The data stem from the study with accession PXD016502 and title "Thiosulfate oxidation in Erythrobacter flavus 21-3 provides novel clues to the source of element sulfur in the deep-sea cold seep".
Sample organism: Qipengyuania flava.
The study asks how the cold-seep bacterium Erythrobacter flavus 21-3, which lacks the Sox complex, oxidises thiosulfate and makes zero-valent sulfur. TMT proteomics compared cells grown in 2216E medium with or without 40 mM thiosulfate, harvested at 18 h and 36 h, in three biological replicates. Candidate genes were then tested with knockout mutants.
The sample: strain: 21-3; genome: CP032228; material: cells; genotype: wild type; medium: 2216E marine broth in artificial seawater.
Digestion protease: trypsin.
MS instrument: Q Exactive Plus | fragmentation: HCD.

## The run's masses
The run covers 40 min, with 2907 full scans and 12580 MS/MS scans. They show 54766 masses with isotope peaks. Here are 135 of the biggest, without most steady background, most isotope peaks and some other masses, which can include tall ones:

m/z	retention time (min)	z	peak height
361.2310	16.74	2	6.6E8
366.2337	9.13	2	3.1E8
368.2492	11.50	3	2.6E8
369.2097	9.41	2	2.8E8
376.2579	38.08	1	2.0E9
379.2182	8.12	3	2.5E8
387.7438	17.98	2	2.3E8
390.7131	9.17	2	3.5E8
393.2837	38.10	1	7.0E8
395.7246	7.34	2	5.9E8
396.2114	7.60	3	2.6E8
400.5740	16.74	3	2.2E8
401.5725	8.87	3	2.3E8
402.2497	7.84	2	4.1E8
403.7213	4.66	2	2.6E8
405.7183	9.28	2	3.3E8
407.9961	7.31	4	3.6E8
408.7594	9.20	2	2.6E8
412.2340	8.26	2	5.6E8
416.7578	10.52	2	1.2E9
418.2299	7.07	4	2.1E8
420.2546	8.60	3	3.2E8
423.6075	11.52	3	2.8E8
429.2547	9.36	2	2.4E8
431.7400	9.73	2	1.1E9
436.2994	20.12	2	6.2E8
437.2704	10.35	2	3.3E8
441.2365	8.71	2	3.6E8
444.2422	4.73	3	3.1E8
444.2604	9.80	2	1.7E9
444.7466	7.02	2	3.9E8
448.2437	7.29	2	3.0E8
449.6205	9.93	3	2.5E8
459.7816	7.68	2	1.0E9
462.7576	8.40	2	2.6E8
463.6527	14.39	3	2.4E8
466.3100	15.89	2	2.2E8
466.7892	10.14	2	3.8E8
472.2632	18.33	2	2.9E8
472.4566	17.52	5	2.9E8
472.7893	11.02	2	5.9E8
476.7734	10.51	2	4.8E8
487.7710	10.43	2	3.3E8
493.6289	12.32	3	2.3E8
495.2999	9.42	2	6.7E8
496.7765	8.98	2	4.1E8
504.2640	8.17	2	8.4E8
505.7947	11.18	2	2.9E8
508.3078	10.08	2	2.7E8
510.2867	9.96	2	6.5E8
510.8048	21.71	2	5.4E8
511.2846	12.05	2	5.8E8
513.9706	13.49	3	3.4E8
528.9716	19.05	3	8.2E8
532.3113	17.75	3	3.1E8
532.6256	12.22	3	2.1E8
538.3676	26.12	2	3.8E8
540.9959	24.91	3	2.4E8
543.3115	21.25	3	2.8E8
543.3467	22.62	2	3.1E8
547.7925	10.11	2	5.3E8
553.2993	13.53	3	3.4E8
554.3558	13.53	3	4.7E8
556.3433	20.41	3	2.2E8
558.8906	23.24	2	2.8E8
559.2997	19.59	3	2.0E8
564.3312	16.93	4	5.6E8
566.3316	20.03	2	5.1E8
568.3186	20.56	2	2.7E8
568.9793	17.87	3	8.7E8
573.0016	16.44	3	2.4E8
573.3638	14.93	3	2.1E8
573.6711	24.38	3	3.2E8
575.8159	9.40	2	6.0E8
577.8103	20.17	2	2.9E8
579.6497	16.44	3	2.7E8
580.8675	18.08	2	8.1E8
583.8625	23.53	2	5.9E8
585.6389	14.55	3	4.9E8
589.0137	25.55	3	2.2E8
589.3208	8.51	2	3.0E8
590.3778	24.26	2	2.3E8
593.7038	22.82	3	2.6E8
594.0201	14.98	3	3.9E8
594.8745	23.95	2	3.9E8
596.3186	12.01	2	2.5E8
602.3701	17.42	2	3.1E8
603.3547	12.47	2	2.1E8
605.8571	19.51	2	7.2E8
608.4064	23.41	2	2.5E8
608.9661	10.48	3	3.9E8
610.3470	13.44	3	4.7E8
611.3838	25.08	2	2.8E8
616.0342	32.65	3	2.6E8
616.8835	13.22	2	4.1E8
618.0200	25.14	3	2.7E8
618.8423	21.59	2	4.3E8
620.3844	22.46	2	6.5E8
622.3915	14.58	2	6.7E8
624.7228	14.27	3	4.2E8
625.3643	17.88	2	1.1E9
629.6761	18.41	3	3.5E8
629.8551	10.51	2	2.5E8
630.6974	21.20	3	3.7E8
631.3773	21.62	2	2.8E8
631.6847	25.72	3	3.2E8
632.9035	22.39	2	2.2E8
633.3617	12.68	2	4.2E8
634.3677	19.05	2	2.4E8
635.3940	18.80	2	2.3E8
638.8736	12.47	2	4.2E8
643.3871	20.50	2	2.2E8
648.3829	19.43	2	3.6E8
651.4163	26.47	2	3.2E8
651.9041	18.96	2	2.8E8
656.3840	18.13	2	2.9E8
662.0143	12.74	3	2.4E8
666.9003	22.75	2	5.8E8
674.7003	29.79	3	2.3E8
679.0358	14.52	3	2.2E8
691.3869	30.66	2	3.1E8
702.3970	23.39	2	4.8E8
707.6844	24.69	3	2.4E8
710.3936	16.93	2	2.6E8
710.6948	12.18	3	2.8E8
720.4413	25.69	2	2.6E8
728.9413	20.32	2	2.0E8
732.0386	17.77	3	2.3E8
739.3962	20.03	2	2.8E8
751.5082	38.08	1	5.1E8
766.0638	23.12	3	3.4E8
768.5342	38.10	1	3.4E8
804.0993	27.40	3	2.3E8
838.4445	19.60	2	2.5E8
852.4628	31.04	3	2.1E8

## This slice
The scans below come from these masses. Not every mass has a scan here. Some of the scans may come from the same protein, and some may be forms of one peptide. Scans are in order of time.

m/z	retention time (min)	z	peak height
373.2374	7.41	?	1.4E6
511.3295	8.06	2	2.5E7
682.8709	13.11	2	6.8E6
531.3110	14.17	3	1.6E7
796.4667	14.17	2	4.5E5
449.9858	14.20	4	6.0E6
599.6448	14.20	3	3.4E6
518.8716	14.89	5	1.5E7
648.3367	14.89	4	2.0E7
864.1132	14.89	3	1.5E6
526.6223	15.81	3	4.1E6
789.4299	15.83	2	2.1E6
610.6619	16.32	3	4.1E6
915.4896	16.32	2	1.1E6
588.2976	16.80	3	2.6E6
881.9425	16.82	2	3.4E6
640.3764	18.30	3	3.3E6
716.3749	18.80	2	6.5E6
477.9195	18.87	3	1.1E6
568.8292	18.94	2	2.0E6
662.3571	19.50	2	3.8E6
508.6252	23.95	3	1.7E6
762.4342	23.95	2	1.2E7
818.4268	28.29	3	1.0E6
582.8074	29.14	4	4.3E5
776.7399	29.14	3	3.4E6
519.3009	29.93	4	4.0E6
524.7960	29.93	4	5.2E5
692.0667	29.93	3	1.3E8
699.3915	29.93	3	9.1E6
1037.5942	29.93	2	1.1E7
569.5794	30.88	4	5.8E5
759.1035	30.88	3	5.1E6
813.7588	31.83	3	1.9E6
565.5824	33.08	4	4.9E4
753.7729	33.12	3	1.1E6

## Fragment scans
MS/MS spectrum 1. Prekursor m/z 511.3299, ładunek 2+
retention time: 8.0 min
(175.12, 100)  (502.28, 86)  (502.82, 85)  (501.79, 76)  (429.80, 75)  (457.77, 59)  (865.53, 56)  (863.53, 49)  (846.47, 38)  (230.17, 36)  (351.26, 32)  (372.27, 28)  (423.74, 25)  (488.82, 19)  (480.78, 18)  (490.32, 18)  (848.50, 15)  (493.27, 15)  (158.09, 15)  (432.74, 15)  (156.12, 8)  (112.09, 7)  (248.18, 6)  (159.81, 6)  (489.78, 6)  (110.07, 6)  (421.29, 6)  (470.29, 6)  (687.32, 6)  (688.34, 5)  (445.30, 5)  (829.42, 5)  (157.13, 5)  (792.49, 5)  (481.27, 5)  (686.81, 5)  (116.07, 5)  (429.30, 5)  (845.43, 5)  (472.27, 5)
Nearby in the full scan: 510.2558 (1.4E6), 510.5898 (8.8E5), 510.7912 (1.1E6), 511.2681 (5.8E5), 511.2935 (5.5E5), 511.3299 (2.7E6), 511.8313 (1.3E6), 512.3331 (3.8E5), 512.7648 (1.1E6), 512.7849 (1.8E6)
Ranked matches: no peptide assigned

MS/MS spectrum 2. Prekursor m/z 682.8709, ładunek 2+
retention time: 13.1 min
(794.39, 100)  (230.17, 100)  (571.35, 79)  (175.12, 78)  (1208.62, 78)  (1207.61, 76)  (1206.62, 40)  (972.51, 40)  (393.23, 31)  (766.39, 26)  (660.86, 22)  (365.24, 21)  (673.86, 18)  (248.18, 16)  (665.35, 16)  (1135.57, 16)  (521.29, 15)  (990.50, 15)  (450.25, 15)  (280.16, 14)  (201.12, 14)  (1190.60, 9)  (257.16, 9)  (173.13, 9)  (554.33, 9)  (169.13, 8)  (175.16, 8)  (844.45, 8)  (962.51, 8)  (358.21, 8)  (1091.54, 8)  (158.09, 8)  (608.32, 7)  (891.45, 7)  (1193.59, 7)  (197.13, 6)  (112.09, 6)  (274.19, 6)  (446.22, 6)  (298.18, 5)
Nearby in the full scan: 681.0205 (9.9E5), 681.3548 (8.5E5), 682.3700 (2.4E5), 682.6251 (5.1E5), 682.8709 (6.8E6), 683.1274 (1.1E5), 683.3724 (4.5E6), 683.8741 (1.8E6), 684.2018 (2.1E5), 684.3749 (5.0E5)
Ranked matches:
1) [TMT6plex]-YGASGEPVTVR | confident, 99%
Annotated peaks: 112.09 -> Imm-R-NH3; 158.09 -> y1-NH3; 169.13 -> internal-PV-CO; 173.13 -> internal-VT-CO; 175.12 -> y1; 197.13 -> internal-PV; 201.12 -> internal-VT; 230.17 -> cleaved tag; 257.16 -> y2-NH3; 274.19 -> y2; 280.16 -> internal-PVT-H2O; 298.18 -> internal-PVT; 358.21 -> y3-NH3; 365.24 -> a1; 393.23 -> b1; 450.25 -> b2; 521.29 -> b3; 554.33 -> y5-NH3; 571.35 -> y5; 608.32 -> b4; 665.35 -> b5; 673.86 -> p-H2O++; 766.39 -> a6; 794.39 -> b6; 844.45 -> y8; 891.45 -> b7; 962.51 -> a8; 972.51 -> y10; 990.50 -> b8

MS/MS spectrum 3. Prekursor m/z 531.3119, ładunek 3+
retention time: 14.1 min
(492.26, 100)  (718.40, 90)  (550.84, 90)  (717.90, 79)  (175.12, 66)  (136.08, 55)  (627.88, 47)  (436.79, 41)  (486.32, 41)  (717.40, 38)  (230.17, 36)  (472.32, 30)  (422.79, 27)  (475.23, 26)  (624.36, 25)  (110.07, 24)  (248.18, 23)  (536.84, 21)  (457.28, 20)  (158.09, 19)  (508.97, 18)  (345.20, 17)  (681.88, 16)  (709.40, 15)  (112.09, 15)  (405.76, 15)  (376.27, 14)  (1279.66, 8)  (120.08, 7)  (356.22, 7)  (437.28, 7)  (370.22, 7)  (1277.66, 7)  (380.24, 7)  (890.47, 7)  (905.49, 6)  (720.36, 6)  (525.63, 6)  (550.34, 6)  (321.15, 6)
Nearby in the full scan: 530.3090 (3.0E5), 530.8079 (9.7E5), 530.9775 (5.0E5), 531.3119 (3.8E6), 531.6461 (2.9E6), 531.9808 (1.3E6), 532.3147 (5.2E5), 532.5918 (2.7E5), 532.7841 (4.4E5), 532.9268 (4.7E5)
Ranked matches:
1) [TMT6plex]-DK[TMT6plex]GLVEPGYR | confident, 99%
Annotated peaks: 112.09 -> Imm-R-NH3; 136.08 -> Imm-Y; 158.09 -> y1-NH3; 175.12 -> y1; 230.17 -> cleaved tag; 321.15 -> y2-NH3; 345.20 -> b1; 380.24 -> b3++; 436.79 -> b4++; 475.23 -> y4-NH3; 486.32 -> b5++; 492.26 -> y4; 525.63 -> p-NH3+++; 550.84 -> b6++; 624.36 -> y9++; 627.88 -> b8++; 709.40 -> b9++; 720.36 -> y6; 890.47 -> y8

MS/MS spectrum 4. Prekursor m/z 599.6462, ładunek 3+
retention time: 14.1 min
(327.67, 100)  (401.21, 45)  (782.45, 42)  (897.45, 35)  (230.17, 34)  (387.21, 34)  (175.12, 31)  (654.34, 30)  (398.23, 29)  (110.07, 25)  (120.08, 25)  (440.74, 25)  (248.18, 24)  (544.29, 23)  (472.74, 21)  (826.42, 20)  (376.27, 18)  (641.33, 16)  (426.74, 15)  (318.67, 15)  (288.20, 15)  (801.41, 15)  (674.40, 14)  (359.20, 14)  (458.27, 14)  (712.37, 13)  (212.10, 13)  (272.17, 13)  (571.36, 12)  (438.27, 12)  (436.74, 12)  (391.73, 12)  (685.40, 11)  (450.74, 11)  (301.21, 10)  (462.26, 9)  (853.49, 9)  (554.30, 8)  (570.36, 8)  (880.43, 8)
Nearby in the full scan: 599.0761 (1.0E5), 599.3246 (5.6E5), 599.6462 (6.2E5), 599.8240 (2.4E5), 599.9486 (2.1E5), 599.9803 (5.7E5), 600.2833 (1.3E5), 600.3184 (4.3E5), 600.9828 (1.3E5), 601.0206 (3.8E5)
Ranked matches:
1) [TMT6plex]-AHTDFVANASHELR | confident, 99%
Annotated peaks: 110.07 -> Imm-H; 120.08 -> Imm-F; 175.12 -> y1; 230.17 -> cleaved tag; 288.20 -> y2; 301.21 -> b1; 318.67 -> b4-H2O++; 327.67 -> b4++; 401.21 -> b5++; 438.27 -> b2; 450.74 -> b6++; 554.30 -> y4; 641.33 -> y5; 654.34 -> b4; 712.37 -> y6; 801.41 -> b5; 826.42 -> y7; 880.43 -> y8-NH3; 897.45 -> y8

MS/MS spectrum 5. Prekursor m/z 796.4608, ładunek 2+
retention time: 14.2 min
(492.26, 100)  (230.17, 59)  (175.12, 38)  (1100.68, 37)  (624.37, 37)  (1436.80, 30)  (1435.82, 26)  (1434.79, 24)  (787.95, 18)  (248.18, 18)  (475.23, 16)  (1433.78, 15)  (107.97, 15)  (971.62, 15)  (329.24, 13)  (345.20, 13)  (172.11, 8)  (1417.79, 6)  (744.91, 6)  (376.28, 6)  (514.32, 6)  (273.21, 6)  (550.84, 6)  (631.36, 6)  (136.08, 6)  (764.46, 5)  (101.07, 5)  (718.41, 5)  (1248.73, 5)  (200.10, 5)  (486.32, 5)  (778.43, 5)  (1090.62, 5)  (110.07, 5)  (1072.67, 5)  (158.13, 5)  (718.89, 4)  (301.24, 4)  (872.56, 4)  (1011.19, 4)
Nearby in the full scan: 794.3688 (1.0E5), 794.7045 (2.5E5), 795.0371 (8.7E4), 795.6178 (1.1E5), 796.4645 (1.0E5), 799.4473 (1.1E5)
The same neutral mass as scan 3, at another charge and at about the same time. Shared peaks include scan 3's b1, b5++, b6++, y1, y4 and y9++.
Ranked matches:
1) [TMT6plex]-DK[TMT6plex]GLVEPGYR | fairly confident, 90%
Annotated peaks: 136.08 -> Imm-Y; 175.12 -> y1; 230.17 -> cleaved tag; 345.20 -> b1; 475.23 -> y4-NH3; 486.32 -> b5++; 492.26 -> y4; 550.84 -> b6++; 624.37 -> y9++; 787.95 -> p-NH3++; 872.56 -> b4; 971.62 -> b5; 1100.68 -> b6; 1417.79 -> b9

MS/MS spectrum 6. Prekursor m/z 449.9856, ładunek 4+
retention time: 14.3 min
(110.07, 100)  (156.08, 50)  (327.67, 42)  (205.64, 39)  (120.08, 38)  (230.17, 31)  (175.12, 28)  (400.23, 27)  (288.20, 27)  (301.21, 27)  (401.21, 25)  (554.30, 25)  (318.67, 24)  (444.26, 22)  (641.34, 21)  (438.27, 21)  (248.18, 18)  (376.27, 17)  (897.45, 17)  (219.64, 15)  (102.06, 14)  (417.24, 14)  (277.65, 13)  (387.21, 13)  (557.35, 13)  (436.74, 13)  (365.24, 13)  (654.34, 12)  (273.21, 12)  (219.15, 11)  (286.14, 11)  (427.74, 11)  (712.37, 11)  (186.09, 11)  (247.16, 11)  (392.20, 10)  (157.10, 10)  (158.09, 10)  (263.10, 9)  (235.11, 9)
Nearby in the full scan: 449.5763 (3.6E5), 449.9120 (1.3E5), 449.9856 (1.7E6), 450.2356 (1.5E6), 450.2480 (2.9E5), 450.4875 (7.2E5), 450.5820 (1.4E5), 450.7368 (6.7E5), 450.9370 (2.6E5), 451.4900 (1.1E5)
The same neutral mass as scan 4, at another charge and at about the same time. Shared peaks include that scan's b4++, b5++, y1, y2, y4, y5, y6 and y8.
Ranked matches:
1) [TMT6plex]-AHTDFVANASHELR | confident, 99%
Annotated peaks: 102.06 -> Imm-E; 110.07 -> Imm-H; 120.08 -> Imm-F; 158.09 -> y1-NH3; 175.12 -> y1; 186.09 -> internal-AN; 219.64 -> b2++; 230.17 -> cleaved tag; 235.11 -> internal-DF-CO; 263.10 -> internal-DF; 273.21 -> a1; 277.65 -> y4++; 288.20 -> y2; 301.21 -> b1; 318.67 -> b4-H2O++; 327.67 -> b4++; 392.20 -> b5-H2O++; 401.21 -> b5++; 417.24 -> y3; 438.27 -> b2; 554.30 -> y4; 641.34 -> y5; 654.34 -> b4; 712.37 -> y6; 897.45 -> y8

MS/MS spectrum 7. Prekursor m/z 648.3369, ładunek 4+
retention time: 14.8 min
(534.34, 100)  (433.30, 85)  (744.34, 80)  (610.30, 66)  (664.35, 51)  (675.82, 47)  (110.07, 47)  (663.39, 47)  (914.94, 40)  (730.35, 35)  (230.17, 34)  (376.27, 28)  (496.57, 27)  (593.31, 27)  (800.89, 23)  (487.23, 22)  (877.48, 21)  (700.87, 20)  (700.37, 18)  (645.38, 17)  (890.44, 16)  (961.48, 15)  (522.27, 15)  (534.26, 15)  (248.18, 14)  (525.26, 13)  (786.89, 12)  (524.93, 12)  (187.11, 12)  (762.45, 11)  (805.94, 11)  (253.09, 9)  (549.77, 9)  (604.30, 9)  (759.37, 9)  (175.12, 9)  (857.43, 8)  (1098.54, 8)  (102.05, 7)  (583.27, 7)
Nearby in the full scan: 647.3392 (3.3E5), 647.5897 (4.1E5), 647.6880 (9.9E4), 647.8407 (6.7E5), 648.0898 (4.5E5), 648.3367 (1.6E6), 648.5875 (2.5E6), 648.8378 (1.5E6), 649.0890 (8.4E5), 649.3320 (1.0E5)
Ranked matches:
1) [TMT6plex]-YEAAPEAHHDHLIDVETGK[TMT6plex] | confident, 99%
Annotated peaks: 102.05 -> Imm-E; 110.07 -> Imm-H; 230.17 -> cleaved tag; 253.09 -> internal-HD; 376.27 -> y1; 433.30 -> y2; 496.57 -> b11+++; 522.27 -> b2; 534.26 -> b12+++; 534.34 -> y3; 549.77 -> b8++; 593.31 -> b3; 610.30 -> b14+++; 645.38 -> y4-H2O; 663.39 -> y4; 664.35 -> b4; 675.82 -> b10++; 744.34 -> b11++; 762.45 -> y5; 800.89 -> b12++; 857.43 -> b13++; 877.48 -> y6; 890.44 -> b6; 914.94 -> b14++; 961.48 -> b7; 1098.54 -> b8

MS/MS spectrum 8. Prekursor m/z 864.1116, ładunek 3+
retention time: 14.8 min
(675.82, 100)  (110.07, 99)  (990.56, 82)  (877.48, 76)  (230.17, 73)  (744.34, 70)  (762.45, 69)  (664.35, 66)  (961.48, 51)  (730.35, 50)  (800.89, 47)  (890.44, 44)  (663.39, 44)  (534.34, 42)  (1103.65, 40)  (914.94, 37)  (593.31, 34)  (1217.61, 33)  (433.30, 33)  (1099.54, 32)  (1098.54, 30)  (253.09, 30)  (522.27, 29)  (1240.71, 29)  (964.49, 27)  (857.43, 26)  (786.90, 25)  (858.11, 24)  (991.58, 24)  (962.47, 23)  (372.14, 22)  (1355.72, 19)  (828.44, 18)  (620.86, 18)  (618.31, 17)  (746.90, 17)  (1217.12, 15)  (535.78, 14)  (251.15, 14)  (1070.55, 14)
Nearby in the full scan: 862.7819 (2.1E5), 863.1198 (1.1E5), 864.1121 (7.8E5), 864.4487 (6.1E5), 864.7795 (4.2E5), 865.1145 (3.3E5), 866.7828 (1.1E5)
Same neutral mass as scan 7, at another charge and at about the same time. The peaks in common include scan 7's b12++, b13++, b14++, y2, y3, y4, y5 and y6.
Ranked matches:
1) [TMT6plex]-YEAAPEAHHDHLIDVETGK[TMT6plex] | confident, 99%
Annotated peaks: 110.07 -> Imm-H; 230.17 -> cleaved tag; 251.15 -> internal-HL; 253.09 -> internal-HD; 433.30 -> y2; 522.27 -> b2; 534.34 -> y3; 593.31 -> b3; 618.31 -> b9++; 620.86 -> y9++; 663.39 -> y4; 664.35 -> b4; 675.82 -> b10++; 744.34 -> b11++; 746.90 -> y11++; 762.45 -> y5; 800.89 -> b12++; 857.43 -> b13++; 858.11 -> p-H2O+++; 877.48 -> y6; 890.44 -> b6; 914.94 -> b14++; 961.48 -> b7; 990.56 -> y7; 1070.55 -> a8; 1098.54 -> b8; 1099.54 -> b8 isotope; 1103.65 -> y8; 1240.71 -> y9; 1355.72 -> y10

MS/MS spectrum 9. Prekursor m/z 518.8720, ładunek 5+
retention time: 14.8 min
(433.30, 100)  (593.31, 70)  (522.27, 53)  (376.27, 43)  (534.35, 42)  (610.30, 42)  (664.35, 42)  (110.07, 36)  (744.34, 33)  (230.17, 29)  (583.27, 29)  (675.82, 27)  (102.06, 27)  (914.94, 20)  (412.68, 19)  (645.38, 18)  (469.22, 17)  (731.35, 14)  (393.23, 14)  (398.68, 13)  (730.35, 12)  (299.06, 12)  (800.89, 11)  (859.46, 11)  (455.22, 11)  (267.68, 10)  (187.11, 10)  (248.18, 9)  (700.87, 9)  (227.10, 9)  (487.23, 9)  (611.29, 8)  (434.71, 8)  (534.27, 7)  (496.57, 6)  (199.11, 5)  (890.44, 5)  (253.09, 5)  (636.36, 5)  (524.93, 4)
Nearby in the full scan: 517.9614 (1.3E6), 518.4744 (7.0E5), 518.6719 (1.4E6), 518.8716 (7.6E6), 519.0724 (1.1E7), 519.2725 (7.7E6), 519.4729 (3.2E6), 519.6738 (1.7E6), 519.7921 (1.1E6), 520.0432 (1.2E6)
Same neutral mass as scan 7, in a different charge state and at about the same time. Shared peaks include scan 7's b11++, b11+++, b12++, b14++, b14+++, y1, y2 and y3.
Ranked matches:
1) [TMT6plex]-YEAAPEAHHDHLIDVETGK[TMT6plex] | confident, 99%
Annotated peaks: 102.06 -> Imm-E; 110.07 -> Imm-H; 199.11 -> internal-PE-CO; 227.10 -> internal-PE; 230.17 -> cleaved tag; 253.09 -> internal-HD; 267.68 -> y3++; 376.27 -> y1; 393.23 -> b1; 433.30 -> y2; 496.57 -> b11+++; 522.27 -> b2; 534.35 -> y3; 593.31 -> b3; 610.30 -> b14+++; 636.36 -> a4; 645.38 -> y4-H2O; 664.35 -> b4; 675.82 -> b10++; 744.34 -> b11++; 800.89 -> b12++; 859.46 -> y6-H2O; 890.44 -> b6; 914.94 -> b14++

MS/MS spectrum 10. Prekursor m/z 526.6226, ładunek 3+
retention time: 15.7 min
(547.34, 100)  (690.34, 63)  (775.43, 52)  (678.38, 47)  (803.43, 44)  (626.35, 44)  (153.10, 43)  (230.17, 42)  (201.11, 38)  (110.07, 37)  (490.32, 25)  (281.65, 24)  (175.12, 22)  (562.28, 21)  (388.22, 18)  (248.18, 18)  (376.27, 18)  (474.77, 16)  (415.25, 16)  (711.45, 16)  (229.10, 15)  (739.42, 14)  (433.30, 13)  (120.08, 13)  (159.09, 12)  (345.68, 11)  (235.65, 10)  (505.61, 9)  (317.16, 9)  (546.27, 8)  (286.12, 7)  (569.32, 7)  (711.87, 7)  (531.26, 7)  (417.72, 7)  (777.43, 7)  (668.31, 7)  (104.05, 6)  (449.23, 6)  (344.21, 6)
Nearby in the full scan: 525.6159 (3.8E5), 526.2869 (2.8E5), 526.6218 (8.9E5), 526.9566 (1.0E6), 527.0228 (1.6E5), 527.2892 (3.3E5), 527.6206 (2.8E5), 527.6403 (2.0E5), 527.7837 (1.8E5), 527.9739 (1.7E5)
Ranked matches:
1) [TMT6plex]-NAM[Oxidation]AGLPMGGGK[TMT6plex] | confident, 99%
Annotated peaks: 104.05 -> Imm-M; 201.11 -> internal-PM-CO; 229.10 -> internal-PM; 230.17 -> cleaved tag; 286.12 -> internal-PMG; 344.21 -> b1; 376.27 -> y1; 388.22 -> y6++; 415.25 -> b2; 433.30 -> y2; 490.32 -> y3; 547.34 -> y4; 562.28 -> b3; 569.32 -> b4-CH4SO; 626.35 -> b5-CH4SO; 678.38 -> y5; 690.34 -> b5; 739.42 -> b6-CH4SO; 775.43 -> y6; 803.43 -> b6

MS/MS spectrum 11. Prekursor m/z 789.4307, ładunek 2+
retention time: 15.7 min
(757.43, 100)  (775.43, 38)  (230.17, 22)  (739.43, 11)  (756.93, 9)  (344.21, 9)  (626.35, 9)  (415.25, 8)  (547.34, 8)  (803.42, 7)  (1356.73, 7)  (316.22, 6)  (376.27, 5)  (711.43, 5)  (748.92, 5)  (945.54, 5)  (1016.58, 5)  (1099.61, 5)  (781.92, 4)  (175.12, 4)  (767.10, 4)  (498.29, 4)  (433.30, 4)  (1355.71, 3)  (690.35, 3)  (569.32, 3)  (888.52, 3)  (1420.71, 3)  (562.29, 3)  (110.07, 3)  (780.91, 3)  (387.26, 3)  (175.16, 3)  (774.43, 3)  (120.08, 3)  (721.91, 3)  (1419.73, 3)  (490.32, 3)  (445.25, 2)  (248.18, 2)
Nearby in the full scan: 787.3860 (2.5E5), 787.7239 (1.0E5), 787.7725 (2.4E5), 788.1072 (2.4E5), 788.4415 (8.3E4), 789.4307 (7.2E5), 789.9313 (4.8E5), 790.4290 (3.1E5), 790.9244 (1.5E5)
The same neutral mass as scan 10, at another charge and at about the same time. Recurring here: that scan's b3, b5, b6, y1, y2, y3, y4 and y6.
Ranked matches:
1) [TMT6plex]-NAM[Oxidation]AGLPMGGGK[TMT6plex] | confident, 99%
Annotated peaks: 230.17 -> cleaved tag; 316.22 -> a1; 344.21 -> b1; 376.27 -> y1; 387.26 -> a2; 415.25 -> b2; 433.30 -> y2; 490.32 -> y3; 498.29 -> b3-CH4SO; 547.34 -> y4; 562.29 -> b3; 569.32 -> b4-CH4SO; 626.35 -> b5-CH4SO; 690.35 -> b5; 739.43 -> b6-CH4SO; 757.43 -> p-CH4SO++; 775.43 -> y6; 780.91 -> p-NH3++; 803.42 -> b6; 888.52 -> y7; 945.54 -> y8; 1016.58 -> y9; 1099.61 -> y10-CH4SO

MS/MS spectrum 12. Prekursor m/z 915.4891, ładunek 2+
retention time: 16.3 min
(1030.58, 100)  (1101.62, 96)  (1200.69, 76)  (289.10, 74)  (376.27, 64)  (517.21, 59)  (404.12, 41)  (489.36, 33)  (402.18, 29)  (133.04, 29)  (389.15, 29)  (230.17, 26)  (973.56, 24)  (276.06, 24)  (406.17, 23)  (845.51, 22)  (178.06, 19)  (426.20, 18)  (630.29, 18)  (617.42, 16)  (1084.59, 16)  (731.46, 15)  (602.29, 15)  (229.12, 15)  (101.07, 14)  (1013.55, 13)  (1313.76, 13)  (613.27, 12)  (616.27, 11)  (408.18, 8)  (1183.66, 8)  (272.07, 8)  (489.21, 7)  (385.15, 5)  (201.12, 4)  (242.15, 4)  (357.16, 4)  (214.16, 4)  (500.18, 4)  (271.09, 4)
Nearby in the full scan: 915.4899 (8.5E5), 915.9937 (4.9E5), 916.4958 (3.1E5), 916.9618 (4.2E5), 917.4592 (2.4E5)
Ranked matches:
1) LDC[Carbamidomethyl]QIVAGGANNQLK[TMT6plex] | confident, 99%
Annotated peaks: 101.07 -> Imm-Q; 133.04 -> Imm-C(cam); 201.12 -> a2; 214.16 -> internal-QI-CO; 229.12 -> b2; 230.17 -> cleaved tag; 242.15 -> internal-QI; 276.06 -> internal-DC[Carbamidomethyl]; 289.10 -> internal-C[Carbamidomethyl]Q; 376.27 -> y1; 389.15 -> b3; 402.18 -> internal-C[Carbamidomethyl]QI; 404.12 -> internal-DC[Carbamidomethyl]Q; 489.21 -> a4; 489.36 -> y2; 500.18 -> b4-NH3; 517.21 -> b4; 602.29 -> a5; 613.27 -> b5-NH3; 617.42 -> y3; 630.29 -> b5; 731.46 -> y4; 845.51 -> y5; 973.56 -> y7; 1013.55 -> y8-NH3; 1030.58 -> y8; 1084.59 -> y9-NH3; 1101.62 -> y9; 1183.66 -> y10-NH3; 1200.69 -> y10; 1313.76 -> y11

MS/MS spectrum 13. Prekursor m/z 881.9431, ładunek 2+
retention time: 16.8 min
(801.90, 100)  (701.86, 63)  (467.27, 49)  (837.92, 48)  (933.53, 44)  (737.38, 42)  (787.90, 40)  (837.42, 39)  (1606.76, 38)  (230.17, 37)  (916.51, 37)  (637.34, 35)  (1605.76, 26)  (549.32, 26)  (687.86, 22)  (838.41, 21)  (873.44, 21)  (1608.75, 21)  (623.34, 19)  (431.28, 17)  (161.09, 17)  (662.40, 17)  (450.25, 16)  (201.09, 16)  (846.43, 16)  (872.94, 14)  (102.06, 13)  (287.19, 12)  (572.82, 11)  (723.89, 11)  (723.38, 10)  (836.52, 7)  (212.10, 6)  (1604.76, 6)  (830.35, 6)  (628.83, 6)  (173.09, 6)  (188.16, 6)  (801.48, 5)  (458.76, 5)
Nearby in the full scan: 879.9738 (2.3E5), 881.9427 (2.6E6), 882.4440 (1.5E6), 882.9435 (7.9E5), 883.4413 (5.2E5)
Ranked matches:
1) [TMT6plex]-GYVLRDPNEEAEAA | confident, 99%
Annotated peaks: 102.06 -> Imm-E; 161.09 -> y2; 173.09 -> internal-EA-CO; 201.09 -> internal-EA; 212.10 -> internal-PN; 230.17 -> cleaved tag; 287.19 -> b1; 450.25 -> b2; 549.32 -> b3; 572.82 -> b8++; 628.83 -> b9-NH3++; 637.34 -> b9++; 662.40 -> b4; 701.86 -> b10++; 737.38 -> b11++; 801.48 -> b5-NH3; 801.90 -> b12++; 830.35 -> y8; 837.42 -> b13++; 837.92 -> b13++ isotope; 872.94 -> p-H2O++; 873.44 -> p-H2O++ isotope; 916.51 -> b6-NH3; 933.53 -> b6

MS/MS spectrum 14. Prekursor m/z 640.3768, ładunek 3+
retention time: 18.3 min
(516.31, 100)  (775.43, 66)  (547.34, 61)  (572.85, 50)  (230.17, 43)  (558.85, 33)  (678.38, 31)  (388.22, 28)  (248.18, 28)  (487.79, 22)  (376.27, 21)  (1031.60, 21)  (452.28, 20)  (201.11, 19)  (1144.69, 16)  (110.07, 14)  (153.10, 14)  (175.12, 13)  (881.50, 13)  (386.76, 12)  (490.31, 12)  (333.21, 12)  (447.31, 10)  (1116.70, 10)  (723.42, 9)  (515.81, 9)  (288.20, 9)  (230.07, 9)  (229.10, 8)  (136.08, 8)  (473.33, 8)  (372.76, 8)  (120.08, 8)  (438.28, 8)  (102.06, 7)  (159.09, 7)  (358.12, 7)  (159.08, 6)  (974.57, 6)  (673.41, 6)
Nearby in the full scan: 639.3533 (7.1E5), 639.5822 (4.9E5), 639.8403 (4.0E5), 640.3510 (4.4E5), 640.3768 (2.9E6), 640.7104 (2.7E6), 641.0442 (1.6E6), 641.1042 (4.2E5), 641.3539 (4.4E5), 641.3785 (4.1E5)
Against scan 11, this peptide measures about 341.26 Da heavier. Shared peaks include scan 11's y1, y3, y4 and y6. Moved by the same mass: that scan's b5 to 1031.60 (b6 here), b6 to 1144.69 (b7 here).
Ranked matches:
1) [TMT6plex]-K[TMT6plex]NAMAGLPMGGGK[TMT6plex] | confident, 99%
Annotated peaks: 201.11 -> internal-PM-CO; 229.10 -> internal-PM; 230.17 -> cleaved tag; 376.27 -> y1; 386.76 -> b3++; 388.22 -> y6++; 452.28 -> b4++; 487.79 -> b5++; 490.31 -> y3; 516.31 -> b6++; 547.34 -> y4; 572.85 -> b7++; 678.38 -> y5; 775.43 -> y6; 1031.60 -> b6; 1116.70 -> a7; 1144.69 -> b7

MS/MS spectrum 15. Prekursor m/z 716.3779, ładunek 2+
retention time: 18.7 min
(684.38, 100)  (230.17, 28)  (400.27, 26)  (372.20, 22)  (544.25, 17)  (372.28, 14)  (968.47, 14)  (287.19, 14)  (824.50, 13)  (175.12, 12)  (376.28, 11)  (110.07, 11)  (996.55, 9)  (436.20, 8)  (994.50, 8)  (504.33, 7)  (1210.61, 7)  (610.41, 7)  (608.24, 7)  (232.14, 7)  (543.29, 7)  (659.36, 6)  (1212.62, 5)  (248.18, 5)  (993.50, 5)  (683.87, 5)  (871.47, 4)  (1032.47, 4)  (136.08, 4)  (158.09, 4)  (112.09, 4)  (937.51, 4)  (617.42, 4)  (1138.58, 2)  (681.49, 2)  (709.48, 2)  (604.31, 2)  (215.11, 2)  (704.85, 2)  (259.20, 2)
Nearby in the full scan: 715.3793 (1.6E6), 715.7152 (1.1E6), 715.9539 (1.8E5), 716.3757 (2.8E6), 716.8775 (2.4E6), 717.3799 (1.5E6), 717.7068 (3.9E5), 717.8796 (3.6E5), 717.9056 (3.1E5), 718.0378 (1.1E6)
Ranked matches:
1) [TMT6plex]-GLPIVDGDGM[Oxidation]GR | confident, 99%
Annotated peaks: 112.09 -> Imm-R-NH3; 158.09 -> y1-NH3; 175.12 -> y1; 215.11 -> y2-NH3; 230.17 -> cleaved tag; 232.14 -> y2; 259.20 -> a1; 287.19 -> b1; 372.20 -> y4-CH4SO; 372.28 -> a2; 400.27 -> b2; 436.20 -> y4; 544.25 -> y6-CH4SO; 608.24 -> y6; 610.41 -> b4; 681.49 -> a5; 684.38 -> p-CH4SO++; 709.48 -> b5; 824.50 -> b6; 968.47 -> y10-CH4SO; 996.55 -> b8; 1032.47 -> y10

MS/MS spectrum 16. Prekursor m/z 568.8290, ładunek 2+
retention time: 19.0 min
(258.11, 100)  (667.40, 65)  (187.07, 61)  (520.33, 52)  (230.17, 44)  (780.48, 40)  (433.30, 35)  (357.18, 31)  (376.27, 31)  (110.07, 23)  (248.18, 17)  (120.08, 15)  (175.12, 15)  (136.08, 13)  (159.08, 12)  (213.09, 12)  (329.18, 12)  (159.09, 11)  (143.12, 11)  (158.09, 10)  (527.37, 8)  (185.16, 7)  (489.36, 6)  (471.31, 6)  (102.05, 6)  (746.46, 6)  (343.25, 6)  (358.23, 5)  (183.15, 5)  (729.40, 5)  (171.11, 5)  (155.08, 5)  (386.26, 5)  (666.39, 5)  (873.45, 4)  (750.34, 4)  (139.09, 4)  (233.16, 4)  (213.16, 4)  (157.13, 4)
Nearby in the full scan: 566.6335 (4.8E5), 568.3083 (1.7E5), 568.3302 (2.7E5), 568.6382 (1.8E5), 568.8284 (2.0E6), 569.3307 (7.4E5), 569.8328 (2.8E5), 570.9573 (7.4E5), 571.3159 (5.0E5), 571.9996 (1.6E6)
Ranked matches:
1) DAAVIFSGK[TMT6plex] | confident, 99%
Annotated peaks: 120.08 -> Imm-F; 143.12 -> internal-AV-CO; 159.08 -> a2; 171.11 -> internal-AV; 185.16 -> internal-VI-CO; 187.07 -> b2; 213.16 -> internal-VI; 230.17 -> cleaved tag; 258.11 -> b3; 329.18 -> a4; 357.18 -> b4; 376.27 -> y1; 433.30 -> y2; 520.33 -> y3; 667.40 -> y4; 780.48 -> y5

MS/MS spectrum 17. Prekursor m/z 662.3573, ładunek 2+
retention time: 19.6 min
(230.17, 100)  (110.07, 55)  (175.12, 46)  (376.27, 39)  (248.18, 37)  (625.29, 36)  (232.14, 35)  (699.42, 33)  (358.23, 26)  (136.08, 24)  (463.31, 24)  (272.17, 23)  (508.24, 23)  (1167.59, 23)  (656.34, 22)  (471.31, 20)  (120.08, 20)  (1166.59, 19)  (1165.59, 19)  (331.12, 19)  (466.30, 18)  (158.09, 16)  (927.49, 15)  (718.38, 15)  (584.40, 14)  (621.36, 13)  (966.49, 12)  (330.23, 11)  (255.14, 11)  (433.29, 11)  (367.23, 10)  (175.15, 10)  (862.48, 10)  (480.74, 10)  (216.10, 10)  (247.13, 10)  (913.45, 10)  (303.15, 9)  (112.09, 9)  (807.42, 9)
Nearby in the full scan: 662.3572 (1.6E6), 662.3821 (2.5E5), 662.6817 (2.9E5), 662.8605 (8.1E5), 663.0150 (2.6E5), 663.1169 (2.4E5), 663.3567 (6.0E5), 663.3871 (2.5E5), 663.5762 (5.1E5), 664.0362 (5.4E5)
Ranked matches:
1) [TMT6plex]-QLLDYTEGR | confident, 99%
Annotated peaks: 112.09 -> Imm-R-NH3; 136.08 -> Imm-Y; 158.09 -> y1-NH3; 175.12 -> y1; 230.17 -> cleaved tag; 232.14 -> y2; 330.23 -> a1; 358.23 -> b1; 471.31 -> b2; 584.40 -> b3; 625.29 -> y5; 699.42 -> b4; 862.48 -> b5; 966.49 -> y8

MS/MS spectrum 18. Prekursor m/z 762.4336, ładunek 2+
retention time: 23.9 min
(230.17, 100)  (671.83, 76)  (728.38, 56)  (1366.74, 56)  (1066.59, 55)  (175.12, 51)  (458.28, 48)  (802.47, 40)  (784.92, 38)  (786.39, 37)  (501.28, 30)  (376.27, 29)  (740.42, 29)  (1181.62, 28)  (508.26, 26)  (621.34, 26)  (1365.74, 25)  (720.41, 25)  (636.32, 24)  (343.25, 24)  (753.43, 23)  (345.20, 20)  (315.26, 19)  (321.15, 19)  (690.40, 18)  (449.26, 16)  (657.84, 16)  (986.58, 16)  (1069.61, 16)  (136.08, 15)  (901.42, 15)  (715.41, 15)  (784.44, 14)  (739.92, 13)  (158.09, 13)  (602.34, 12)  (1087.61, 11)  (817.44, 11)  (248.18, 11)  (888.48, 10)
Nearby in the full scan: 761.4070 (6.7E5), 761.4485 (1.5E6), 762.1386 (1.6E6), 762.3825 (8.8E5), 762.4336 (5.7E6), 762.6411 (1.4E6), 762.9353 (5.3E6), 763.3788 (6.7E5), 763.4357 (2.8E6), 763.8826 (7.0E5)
Ranked matches:
1) [TMT6plex]-IDSGISIATVYR | confident, 99%
Annotated peaks: 136.08 -> Imm-Y; 158.09 -> y1-NH3; 175.12 -> y1; 230.17 -> cleaved tag; 315.26 -> a1; 321.15 -> y2-NH3; 343.25 -> b1; 458.28 -> b2; 602.34 -> b4; 715.41 -> b5; 753.43 -> p-H2O++; 784.44 -> b6-H2O; 986.58 -> b8; 1066.59 -> y10; 1069.61 -> b9-H2O; 1087.61 -> b9; 1181.62 -> y11

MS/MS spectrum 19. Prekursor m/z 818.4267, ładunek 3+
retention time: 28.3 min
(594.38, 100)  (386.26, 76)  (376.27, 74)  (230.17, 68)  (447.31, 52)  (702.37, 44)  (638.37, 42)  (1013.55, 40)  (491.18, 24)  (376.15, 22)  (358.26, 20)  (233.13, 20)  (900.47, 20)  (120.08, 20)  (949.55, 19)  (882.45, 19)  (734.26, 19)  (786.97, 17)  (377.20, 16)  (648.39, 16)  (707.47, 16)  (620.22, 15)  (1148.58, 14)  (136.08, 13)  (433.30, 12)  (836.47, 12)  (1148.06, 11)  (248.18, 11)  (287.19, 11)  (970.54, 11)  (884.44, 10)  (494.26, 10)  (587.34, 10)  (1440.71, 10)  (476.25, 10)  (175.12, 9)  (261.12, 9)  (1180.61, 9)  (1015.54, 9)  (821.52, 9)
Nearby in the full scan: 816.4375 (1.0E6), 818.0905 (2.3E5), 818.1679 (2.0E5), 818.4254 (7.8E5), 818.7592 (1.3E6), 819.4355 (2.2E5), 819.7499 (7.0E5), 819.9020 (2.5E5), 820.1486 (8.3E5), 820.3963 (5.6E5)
Ranked matches:
1) [TMT6plex]-M[Oxidation]PIDPTLPYDDENIFAK[TMT6plex] | confident, 99%
Annotated peaks: 120.08 -> Imm-F; 136.08 -> Imm-Y; 230.17 -> cleaved tag; 233.13 -> internal-PY-CO; 261.12 -> internal-PY; 358.26 -> y1-H2O; 376.15 -> internal-PYD; 376.27 -> y1; 377.20 -> b1; 447.31 -> y2; 491.18 -> internal-PYDD; 587.34 -> b3; 594.38 -> y3; 620.22 -> internal-PYDDE; 638.37 -> b4-CH4SO; 702.37 -> b4; 707.47 -> y4; 734.26 -> internal-PYDDEN; 836.47 -> b6-CH4SO; 900.47 -> b6; 949.55 -> b7-CH4SO; 1013.55 -> b7; 1180.61 -> y8; 1440.71 -> y10

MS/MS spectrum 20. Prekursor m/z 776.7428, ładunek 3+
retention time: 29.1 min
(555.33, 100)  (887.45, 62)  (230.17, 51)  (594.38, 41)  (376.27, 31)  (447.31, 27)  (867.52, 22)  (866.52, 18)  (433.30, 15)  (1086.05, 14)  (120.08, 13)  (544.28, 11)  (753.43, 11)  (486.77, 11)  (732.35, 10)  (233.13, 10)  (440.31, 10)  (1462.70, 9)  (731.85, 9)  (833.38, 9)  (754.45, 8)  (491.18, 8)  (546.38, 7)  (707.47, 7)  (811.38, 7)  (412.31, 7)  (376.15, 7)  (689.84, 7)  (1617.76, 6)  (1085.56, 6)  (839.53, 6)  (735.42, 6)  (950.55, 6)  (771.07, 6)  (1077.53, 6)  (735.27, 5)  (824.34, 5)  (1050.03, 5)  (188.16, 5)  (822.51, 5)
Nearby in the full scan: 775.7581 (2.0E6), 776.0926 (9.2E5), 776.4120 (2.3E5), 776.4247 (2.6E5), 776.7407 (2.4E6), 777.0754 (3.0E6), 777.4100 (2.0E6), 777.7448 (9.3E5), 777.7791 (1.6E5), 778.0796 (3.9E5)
Relative to scan 19, this peptide measures about 125.05 Da lighter. The peaks in common include scan 19's y1, y2, y3 and y4.
Ranked matches:
1) [TMT6plex]-PIDPTLPYDDENIFAK[TMT6plex] + a sodium ion in place of a proton (+21.982 Da) (site open) | fairly confident, 90%
Annotated peaks: 120.08 -> Imm-F; 230.17 -> cleaved tag; 376.15 -> internal-PYD; 376.27 -> y1; 412.31 -> a2; 440.31 -> b2; 447.31 -> y2; 486.77 -> y6++; 491.18 -> internal-PYDD; 544.28 -> y7++; 555.33 -> b3; 594.38 -> y3; 707.47 -> y4; 731.85 -> y10++; 732.35 -> y10++ isotope; 735.42 -> b5-H2O; 753.43 -> b5; 771.07 -> p-NH3+++; 866.52 -> b6; 887.45 -> y13++; 1462.70 -> y10

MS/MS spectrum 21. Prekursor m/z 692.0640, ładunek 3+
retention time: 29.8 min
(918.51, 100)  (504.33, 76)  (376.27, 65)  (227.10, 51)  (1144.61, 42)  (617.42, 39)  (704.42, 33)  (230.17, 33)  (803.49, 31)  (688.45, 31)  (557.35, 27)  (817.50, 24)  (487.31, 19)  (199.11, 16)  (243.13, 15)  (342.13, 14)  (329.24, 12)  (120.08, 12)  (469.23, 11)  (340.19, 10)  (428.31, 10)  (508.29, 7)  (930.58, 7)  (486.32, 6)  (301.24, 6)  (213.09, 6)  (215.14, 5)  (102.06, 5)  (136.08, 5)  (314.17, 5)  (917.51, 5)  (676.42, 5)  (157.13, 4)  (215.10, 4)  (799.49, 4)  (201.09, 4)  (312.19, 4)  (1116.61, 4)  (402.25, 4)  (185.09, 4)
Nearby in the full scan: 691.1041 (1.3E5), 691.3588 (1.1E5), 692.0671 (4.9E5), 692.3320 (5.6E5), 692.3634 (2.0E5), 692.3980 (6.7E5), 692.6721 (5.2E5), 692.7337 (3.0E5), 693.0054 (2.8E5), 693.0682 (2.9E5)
Ranked matches:
1) [TMT6plex]-VVEFVDPEIEALQK[TMT6plex] | confident, 99%
Annotated peaks: 102.06 -> Imm-E; 120.08 -> Imm-F; 185.09 -> internal-DP-CO; 199.11 -> internal-PE-CO; 201.09 -> internal-EA; 213.09 -> internal-DP; 215.10 -> internal-VD; 215.14 -> internal-EI-CO; 227.10 -> internal-PE; 230.17 -> cleaved tag; 243.13 -> internal-EI; 301.24 -> a1; 314.17 -> internal-IEA; 329.24 -> b1; 340.19 -> internal-PEI; 342.13 -> internal-DPE; 376.27 -> y1; 428.31 -> b2; 469.23 -> internal-PEIE; 486.32 -> y2-H2O; 487.31 -> y2-NH3; 504.33 -> y2; 557.35 -> b3; 617.42 -> y3; 676.42 -> a4; 688.45 -> y4; 704.42 -> b4; 799.49 -> y5-H2O; 803.49 -> b5; 817.50 -> y5; 918.51 -> b6; 930.58 -> y6; 1116.61 -> a8; 1144.61 -> b8

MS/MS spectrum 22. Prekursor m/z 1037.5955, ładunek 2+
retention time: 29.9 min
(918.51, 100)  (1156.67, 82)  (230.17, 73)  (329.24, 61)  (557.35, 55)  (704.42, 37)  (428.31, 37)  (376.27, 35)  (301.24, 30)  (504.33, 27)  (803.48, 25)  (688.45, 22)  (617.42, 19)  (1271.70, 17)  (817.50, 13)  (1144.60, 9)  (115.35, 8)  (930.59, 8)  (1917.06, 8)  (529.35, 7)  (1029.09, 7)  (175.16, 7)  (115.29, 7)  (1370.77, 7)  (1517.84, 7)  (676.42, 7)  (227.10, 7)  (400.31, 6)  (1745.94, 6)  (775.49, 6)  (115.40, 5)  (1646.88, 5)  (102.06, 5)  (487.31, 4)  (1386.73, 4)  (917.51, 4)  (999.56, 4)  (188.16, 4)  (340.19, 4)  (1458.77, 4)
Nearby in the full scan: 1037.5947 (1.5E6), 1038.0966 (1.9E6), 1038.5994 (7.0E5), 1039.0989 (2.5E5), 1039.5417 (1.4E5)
The same neutral mass as scan 21, at another charge and at about the same time. Shared peaks include that scan's b6, b8, y1, y2, y3, y4, y5 and y6.
Ranked matches:
1) [TMT6plex]-VVEFVDPEIEALQK[TMT6plex] | confident, 99%
Annotated peaks: 227.10 -> internal-PE; 230.17 -> cleaved tag; 301.24 -> a1; 329.24 -> b1; 340.19 -> internal-PEI; 376.27 -> y1; 400.31 -> a2; 428.31 -> b2; 487.31 -> y2-NH3; 504.33 -> y2; 529.35 -> a3; 557.35 -> b3; 617.42 -> y3; 676.42 -> a4; 688.45 -> y4; 704.42 -> b4; 775.49 -> a5; 803.48 -> b5; 817.50 -> y5; 918.51 -> b6; 930.59 -> y6; 1144.60 -> b8; 1156.67 -> y8; 1271.70 -> y9; 1370.77 -> y10; 1386.73 -> b10; 1517.84 -> y11; 1646.88 -> y12; 1745.94 -> y13

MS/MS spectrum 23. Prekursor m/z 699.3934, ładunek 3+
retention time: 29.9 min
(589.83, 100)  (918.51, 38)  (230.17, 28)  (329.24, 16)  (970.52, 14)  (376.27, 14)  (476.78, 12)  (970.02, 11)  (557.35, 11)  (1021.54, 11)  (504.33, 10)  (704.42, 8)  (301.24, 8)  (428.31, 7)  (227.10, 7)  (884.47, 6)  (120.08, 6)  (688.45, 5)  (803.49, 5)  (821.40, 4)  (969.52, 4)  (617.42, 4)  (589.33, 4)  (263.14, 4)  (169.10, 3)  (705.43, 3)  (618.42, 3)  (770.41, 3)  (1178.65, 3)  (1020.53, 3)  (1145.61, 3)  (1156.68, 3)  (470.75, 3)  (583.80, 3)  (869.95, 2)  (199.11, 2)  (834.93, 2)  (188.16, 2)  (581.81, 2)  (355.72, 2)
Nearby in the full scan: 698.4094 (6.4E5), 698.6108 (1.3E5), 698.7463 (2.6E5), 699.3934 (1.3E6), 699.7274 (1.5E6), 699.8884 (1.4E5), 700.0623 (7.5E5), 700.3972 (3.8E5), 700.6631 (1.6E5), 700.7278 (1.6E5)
Against scan 22, the neutral mass is about 21.98 Da heavier. The peaks in common include that scan's b3, b4, b5, b6, y1, y2, y3 and y4. Moved by the same mass: scan 22's y8 to 1178.65.
Ranked matches:
1) [TMT6plex]-VVEFVDPEIEALQK[TMT6plex] + a sodium ion in place of a proton (+21.982 Da) (site open) | fairly confident, 90%
Annotated peaks: 120.08 -> Imm-F; 199.11 -> internal-PE-CO; 227.10 -> internal-PE; 230.17 -> cleaved tag; 301.24 -> a1; 329.24 -> b1; 376.27 -> y1; 428.31 -> b2; 476.78 -> y6++; 504.33 -> y2; 557.35 -> b3; 589.83 -> y8++; 617.42 -> y3; 688.45 -> y4; 704.42 -> b4; 770.41 -> y11++; 803.49 -> b5; 834.93 -> y12++; 884.47 -> y13++; 918.51 -> b6; 1178.65 -> y8

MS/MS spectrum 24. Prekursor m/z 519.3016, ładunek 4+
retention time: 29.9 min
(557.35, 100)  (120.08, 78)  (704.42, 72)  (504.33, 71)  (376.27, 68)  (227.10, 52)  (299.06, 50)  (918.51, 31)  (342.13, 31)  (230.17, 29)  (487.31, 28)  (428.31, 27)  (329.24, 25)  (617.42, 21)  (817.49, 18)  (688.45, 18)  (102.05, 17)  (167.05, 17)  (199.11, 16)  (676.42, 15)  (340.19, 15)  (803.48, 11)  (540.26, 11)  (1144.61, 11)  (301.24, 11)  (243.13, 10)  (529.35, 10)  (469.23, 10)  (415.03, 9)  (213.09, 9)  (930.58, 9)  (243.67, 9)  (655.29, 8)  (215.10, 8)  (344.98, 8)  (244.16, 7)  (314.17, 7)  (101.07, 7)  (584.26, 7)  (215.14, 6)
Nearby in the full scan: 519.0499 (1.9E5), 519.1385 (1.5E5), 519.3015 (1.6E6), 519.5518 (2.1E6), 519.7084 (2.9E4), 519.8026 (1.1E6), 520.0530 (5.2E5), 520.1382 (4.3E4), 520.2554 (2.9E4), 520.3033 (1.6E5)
The same neutral mass as scan 22, at another charge and at about the same time. Shared peaks include that scan's b6, b8, y1, y2, y3, y4, y5 and y6.
Ranked matches:
1) [TMT6plex]-VVEFVDPEIEALQK[TMT6plex] | confident, 99%
Annotated peaks: 101.07 -> Imm-Q; 102.05 -> Imm-E; 120.08 -> Imm-F; 199.11 -> internal-PE-CO; 213.09 -> internal-DP; 215.10 -> internal-VD; 215.14 -> internal-EI-CO; 227.10 -> internal-PE; 230.17 -> cleaved tag; 243.13 -> internal-EI; 244.16 -> y2-NH3++; 301.24 -> a1; 314.17 -> internal-IEA; 329.24 -> b1; 340.19 -> internal-PEI; 342.13 -> internal-DPE; 376.27 -> y1; 428.31 -> b2; 469.23 -> internal-PEIE; 487.31 -> y2-NH3; 504.33 -> y2; 529.35 -> a3; 540.26 -> internal-PEIEA; 557.35 -> b3; 617.42 -> y3; 676.42 -> a4; 688.45 -> y4; 704.42 -> b4; 803.48 -> b5; 817.49 -> y5; 918.51 -> b6; 930.58 -> y6; 1144.61 -> b8

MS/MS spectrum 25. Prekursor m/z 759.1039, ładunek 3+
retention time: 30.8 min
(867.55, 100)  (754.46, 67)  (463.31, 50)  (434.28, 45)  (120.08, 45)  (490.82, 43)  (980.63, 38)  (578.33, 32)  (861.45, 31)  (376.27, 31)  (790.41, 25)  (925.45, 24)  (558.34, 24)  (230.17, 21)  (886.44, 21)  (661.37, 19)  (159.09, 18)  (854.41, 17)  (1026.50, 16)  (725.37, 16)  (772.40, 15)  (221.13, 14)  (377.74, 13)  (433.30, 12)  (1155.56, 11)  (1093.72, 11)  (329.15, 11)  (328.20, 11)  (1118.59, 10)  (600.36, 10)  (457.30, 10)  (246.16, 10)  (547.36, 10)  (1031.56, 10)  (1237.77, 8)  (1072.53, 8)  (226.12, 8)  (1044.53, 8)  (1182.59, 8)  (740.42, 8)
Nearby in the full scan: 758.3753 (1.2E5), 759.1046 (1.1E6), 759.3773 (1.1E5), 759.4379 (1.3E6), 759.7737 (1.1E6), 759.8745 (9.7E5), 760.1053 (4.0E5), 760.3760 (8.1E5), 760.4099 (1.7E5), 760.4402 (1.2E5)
Ranked matches:
1) [TMT6plex]-VQTPVLILSGIAEM[Oxidation]DSK[TMT6plex] | confident, 99%
Annotated peaks: 230.17 -> cleaved tag; 376.27 -> y1; 457.30 -> b2; 463.31 -> y2; 558.34 -> b3; 578.33 -> y3; 661.37 -> y4-CH4SO; 725.37 -> y4; 754.46 -> b5; 790.41 -> y5-CH4SO; 854.41 -> y5; 861.45 -> y6-CH4SO; 867.55 -> b6; 925.45 -> y6; 980.63 -> b7; 1031.56 -> y8-CH4SO; 1093.72 -> b8; 1118.59 -> y9-CH4SO; 1182.59 -> y9; 1237.77 -> b10

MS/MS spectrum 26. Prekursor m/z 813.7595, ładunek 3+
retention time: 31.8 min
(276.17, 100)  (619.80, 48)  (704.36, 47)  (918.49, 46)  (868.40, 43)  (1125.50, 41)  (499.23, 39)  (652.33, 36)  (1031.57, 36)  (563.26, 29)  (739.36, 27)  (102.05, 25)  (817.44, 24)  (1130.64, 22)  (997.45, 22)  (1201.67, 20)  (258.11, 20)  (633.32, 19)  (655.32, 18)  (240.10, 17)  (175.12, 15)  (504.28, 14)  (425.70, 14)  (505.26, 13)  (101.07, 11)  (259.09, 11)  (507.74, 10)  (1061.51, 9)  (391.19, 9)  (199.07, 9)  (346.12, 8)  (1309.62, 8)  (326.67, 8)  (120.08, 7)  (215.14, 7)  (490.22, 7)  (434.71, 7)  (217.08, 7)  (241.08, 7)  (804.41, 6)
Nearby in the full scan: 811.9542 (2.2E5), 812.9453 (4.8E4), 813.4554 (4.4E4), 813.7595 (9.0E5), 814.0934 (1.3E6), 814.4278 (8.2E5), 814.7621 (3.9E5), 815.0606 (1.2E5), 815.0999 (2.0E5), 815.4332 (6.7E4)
Ranked matches:
1) [TMT6plex]-M[Oxidation]QFSEEQLAVLTLAELDTR | confident, 99%
Annotated peaks: 101.07 -> Imm-Q; 102.05 -> Imm-E; 120.08 -> Imm-F; 175.12 -> y1; 199.07 -> internal-SE-H2O; 215.14 -> internal-LT; 217.08 -> internal-SE; 240.10 -> internal-EQ-H2O; 241.08 -> internal-EE-H2O; 258.11 -> internal-EQ; 259.09 -> internal-EE; 276.17 -> y2; 346.12 -> internal-SEE; 391.19 -> y3; 504.28 -> y4; 505.26 -> b2; 633.32 -> y5; 652.33 -> b3; 704.36 -> y6; 739.36 -> b4; 804.41 -> b5-CH4SO; 817.44 -> y7; 868.40 -> b5; 918.49 -> y8; 997.45 -> b6; 1031.57 -> y9; 1061.51 -> b7-CH4SO; 1125.50 -> b7; 1130.64 -> y10; 1201.67 -> y11; 1309.62 -> b9

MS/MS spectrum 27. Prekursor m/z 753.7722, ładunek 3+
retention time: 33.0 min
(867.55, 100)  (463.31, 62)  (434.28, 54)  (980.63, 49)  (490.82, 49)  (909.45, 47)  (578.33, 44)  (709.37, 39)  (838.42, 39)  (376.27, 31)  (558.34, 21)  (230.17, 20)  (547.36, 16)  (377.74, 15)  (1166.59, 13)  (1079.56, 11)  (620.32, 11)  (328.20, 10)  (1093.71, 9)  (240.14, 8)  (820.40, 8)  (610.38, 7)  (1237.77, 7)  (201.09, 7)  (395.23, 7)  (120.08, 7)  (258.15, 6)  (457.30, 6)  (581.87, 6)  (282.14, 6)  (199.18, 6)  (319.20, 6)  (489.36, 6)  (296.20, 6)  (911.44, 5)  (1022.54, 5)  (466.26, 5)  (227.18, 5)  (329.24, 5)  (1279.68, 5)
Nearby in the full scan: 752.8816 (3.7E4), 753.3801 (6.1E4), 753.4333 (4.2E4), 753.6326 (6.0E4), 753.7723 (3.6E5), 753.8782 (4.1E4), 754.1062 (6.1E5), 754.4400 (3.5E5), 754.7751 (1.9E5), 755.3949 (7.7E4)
Compared with scan 25, this peptide measures about 16.00 Da lighter. Shared peaks include that scan's b3, b6, b7, b8, b10, y1, y2 and y3. Moved by the same mass: scan 25's y4 to 709.37, y5 to 838.42, y6 to 909.45, y9 to 1166.59.
Ranked matches:
1) [TMT6plex]-VQTPVLILSGIAEMDSK[TMT6plex] | confident, 99%
Annotated peaks: 329.24 -> b1; 376.27 -> y1; 457.30 -> b2; 463.31 -> y2; 558.34 -> b3; 578.33 -> y3; 709.37 -> y4; 820.40 -> y5-H2O; 838.42 -> y5; 867.55 -> b6; 909.45 -> y6; 980.63 -> b7; 1022.54 -> y7; 1079.56 -> y8; 1093.71 -> b8; 1166.59 -> y9; 1237.77 -> b10; 1279.68 -> y10

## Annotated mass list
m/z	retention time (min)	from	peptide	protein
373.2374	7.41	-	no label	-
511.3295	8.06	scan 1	no label	-
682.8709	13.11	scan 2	[TMT6plex]-YGASGEPVTVR	phoR
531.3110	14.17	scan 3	[TMT6plex]-DK[TMT6plex]GLVEPGYR	Histidine triad nucleotide-binding protein (A0A3T1CE03)
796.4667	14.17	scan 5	[TMT6plex]-DK[TMT6plex]GLVEPGYR	Histidine triad nucleotide-binding protein (A0A3T1CE03)
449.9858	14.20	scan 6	[TMT6plex]-AHTDFVANASHELR	phoR
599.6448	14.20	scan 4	[TMT6plex]-AHTDFVANASHELR	phoR
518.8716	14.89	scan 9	[TMT6plex]-YEAAPEAHHDHLIDVETGK[TMT6plex]	fur
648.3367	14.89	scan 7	[TMT6plex]-YEAAPEAHHDHLIDVETGK[TMT6plex]	fur
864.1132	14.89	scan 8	[TMT6plex]-YEAAPEAHHDHLIDVETGK[TMT6plex]	fur
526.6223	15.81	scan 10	[TMT6plex]-NAM[Oxidation]AGLPMGGGK[TMT6plex]	Glu/Leu/Phe/Val dehydrogenase (A0A222EVM7)
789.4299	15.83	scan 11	[TMT6plex]-NAM[Oxidation]AGLPMGGGK[TMT6plex]	Glu/Leu/Phe/Val dehydrogenase (A0A222EVM7)
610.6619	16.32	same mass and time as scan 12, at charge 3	LDC[Carbamidomethyl]QIVAGGANNQLK[TMT6plex]	Glu/Leu/Phe/Val dehydrogenase (A0A222EVM7)
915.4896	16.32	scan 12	LDC[Carbamidomethyl]QIVAGGANNQLK[TMT6plex]	Glu/Leu/Phe/Val dehydrogenase (A0A222EVM7)
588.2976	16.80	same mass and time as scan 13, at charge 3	[TMT6plex]-GYVLRDPNEEAEAA	ctrA
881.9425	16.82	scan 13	[TMT6plex]-GYVLRDPNEEAEAA	ctrA
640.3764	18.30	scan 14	[TMT6plex]-K[TMT6plex]NAMAGLPMGGGK[TMT6plex]	Glu/Leu/Phe/Val dehydrogenase (A0A222EVM7)
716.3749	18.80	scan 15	[TMT6plex]-GLPIVDGDGM[Oxidation]GR	DUF917 domain-containing protein (A0A5P6NF98)
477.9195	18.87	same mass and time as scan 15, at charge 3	[TMT6plex]-GLPIVDGDGM[Oxidation]GR	DUF917 domain-containing protein (A0A5P6NF98)
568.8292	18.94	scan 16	DAAVIFSGK[TMT6plex]	DUF917 domain-containing protein (A0A5P6NF98)
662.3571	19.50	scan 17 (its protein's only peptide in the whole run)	[TMT6plex]-QLLDYTEGR	Cytochrome c domain-containing protein (A0A5P6N823) (rests on one peptide)
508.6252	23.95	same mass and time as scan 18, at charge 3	[TMT6plex]-IDSGISIATVYR	fur
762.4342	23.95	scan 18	[TMT6plex]-IDSGISIATVYR	fur
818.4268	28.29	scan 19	[TMT6plex]-M[Oxidation]PIDPTLPYDDENIFAK[TMT6plex]	Histidine triad nucleotide-binding protein (A0A3T1CE03)
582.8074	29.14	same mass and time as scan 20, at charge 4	[TMT6plex]-PIDPTLPYDDENIFAK[TMT6plex] + a sodium ion in place of a proton (+21.982 Da) (site open)	Histidine triad nucleotide-binding protein (A0A3T1CE03)
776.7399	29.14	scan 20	[TMT6plex]-PIDPTLPYDDENIFAK[TMT6plex] with a sodium ion in place of a proton (+21.982 Da); the site is not settled	Histidine triad nucleotide-binding protein (A0A3T1CE03)
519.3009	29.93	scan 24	[TMT6plex]-VVEFVDPEIEALQK[TMT6plex]	fur
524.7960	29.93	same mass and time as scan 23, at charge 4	[TMT6plex]-VVEFVDPEIEALQK[TMT6plex] + a sodium ion in place of a proton (+21.982 Da) (site open)	fur
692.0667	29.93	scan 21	[TMT6plex]-VVEFVDPEIEALQK[TMT6plex]	fur
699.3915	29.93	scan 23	[TMT6plex]-VVEFVDPEIEALQK[TMT6plex] plus a sodium ion in place of a proton (+21.982 Da), site not determined	fur
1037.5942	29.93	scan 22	[TMT6plex]-VVEFVDPEIEALQK[TMT6plex]	fur
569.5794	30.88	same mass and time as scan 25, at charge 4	[TMT6plex]-VQTPVLILSGIAEM[Oxidation]DSK[TMT6plex]	ctrA
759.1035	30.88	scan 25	[TMT6plex]-VQTPVLILSGIAEM[Oxidation]DSK[TMT6plex]	ctrA
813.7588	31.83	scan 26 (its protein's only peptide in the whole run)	[TMT6plex]-M[Oxidation]QFSEEQLAVLTLAELDTR	Spermidine synthase (A0A3T1CKS3) (rests on one peptide)
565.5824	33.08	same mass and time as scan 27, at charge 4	[TMT6plex]-VQTPVLILSGIAEMDSK[TMT6plex]	ctrA
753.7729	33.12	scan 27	[TMT6plex]-VQTPVLILSGIAEMDSK[TMT6plex]	ctrA

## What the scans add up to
- Scans 2, 4 and 6: 2 peptides of histidine kinase (phoR, A0A3T1CIE3, Qipengyuania flava). These scans cover residues 166-179 and 296-306 of its 395 residues.
- Scans 3, 5, 19 and 20: 3 peptides of Histidine triad nucleotide-binding protein (D0Y83_00420, A0A3T1CE03, Qipengyuania flava). These scans cover residues 1-17 and 84-93 of its 127 residues.
- Scans 7, 8, 9, 18, 21, 22, 23 and 24: 3 peptides of Ferric uptake regulation protein (fur, A0A3T1CKA4, Qipengyuania flava). These scans cover residues 67-78 and 101-133 of its 159 residues.
- Scans 10, 11, 12 and 14: 3 peptides of Glu/Leu/Phe/Val dehydrogenase (D0Y83_08665, A0A222EVM7, Qipengyuania flava). These scans cover residues 69-81 and 254-268 of its 354 residues.
- Scans 13, 25 and 27: 2 peptides of DNA-binding response regulator (ctrA, A0A222ERS6, Qipengyuania flava). These scans cover residues 71-87 and 218-231 of its 231 residues.
- Scans 15 and 16: 2 peptides of DUF917 domain-containing protein (D0Y83_08540, A0A5P6NF98, Qipengyuania flava). These scans cover residues 120-131 and 242-250 of its 367 residues.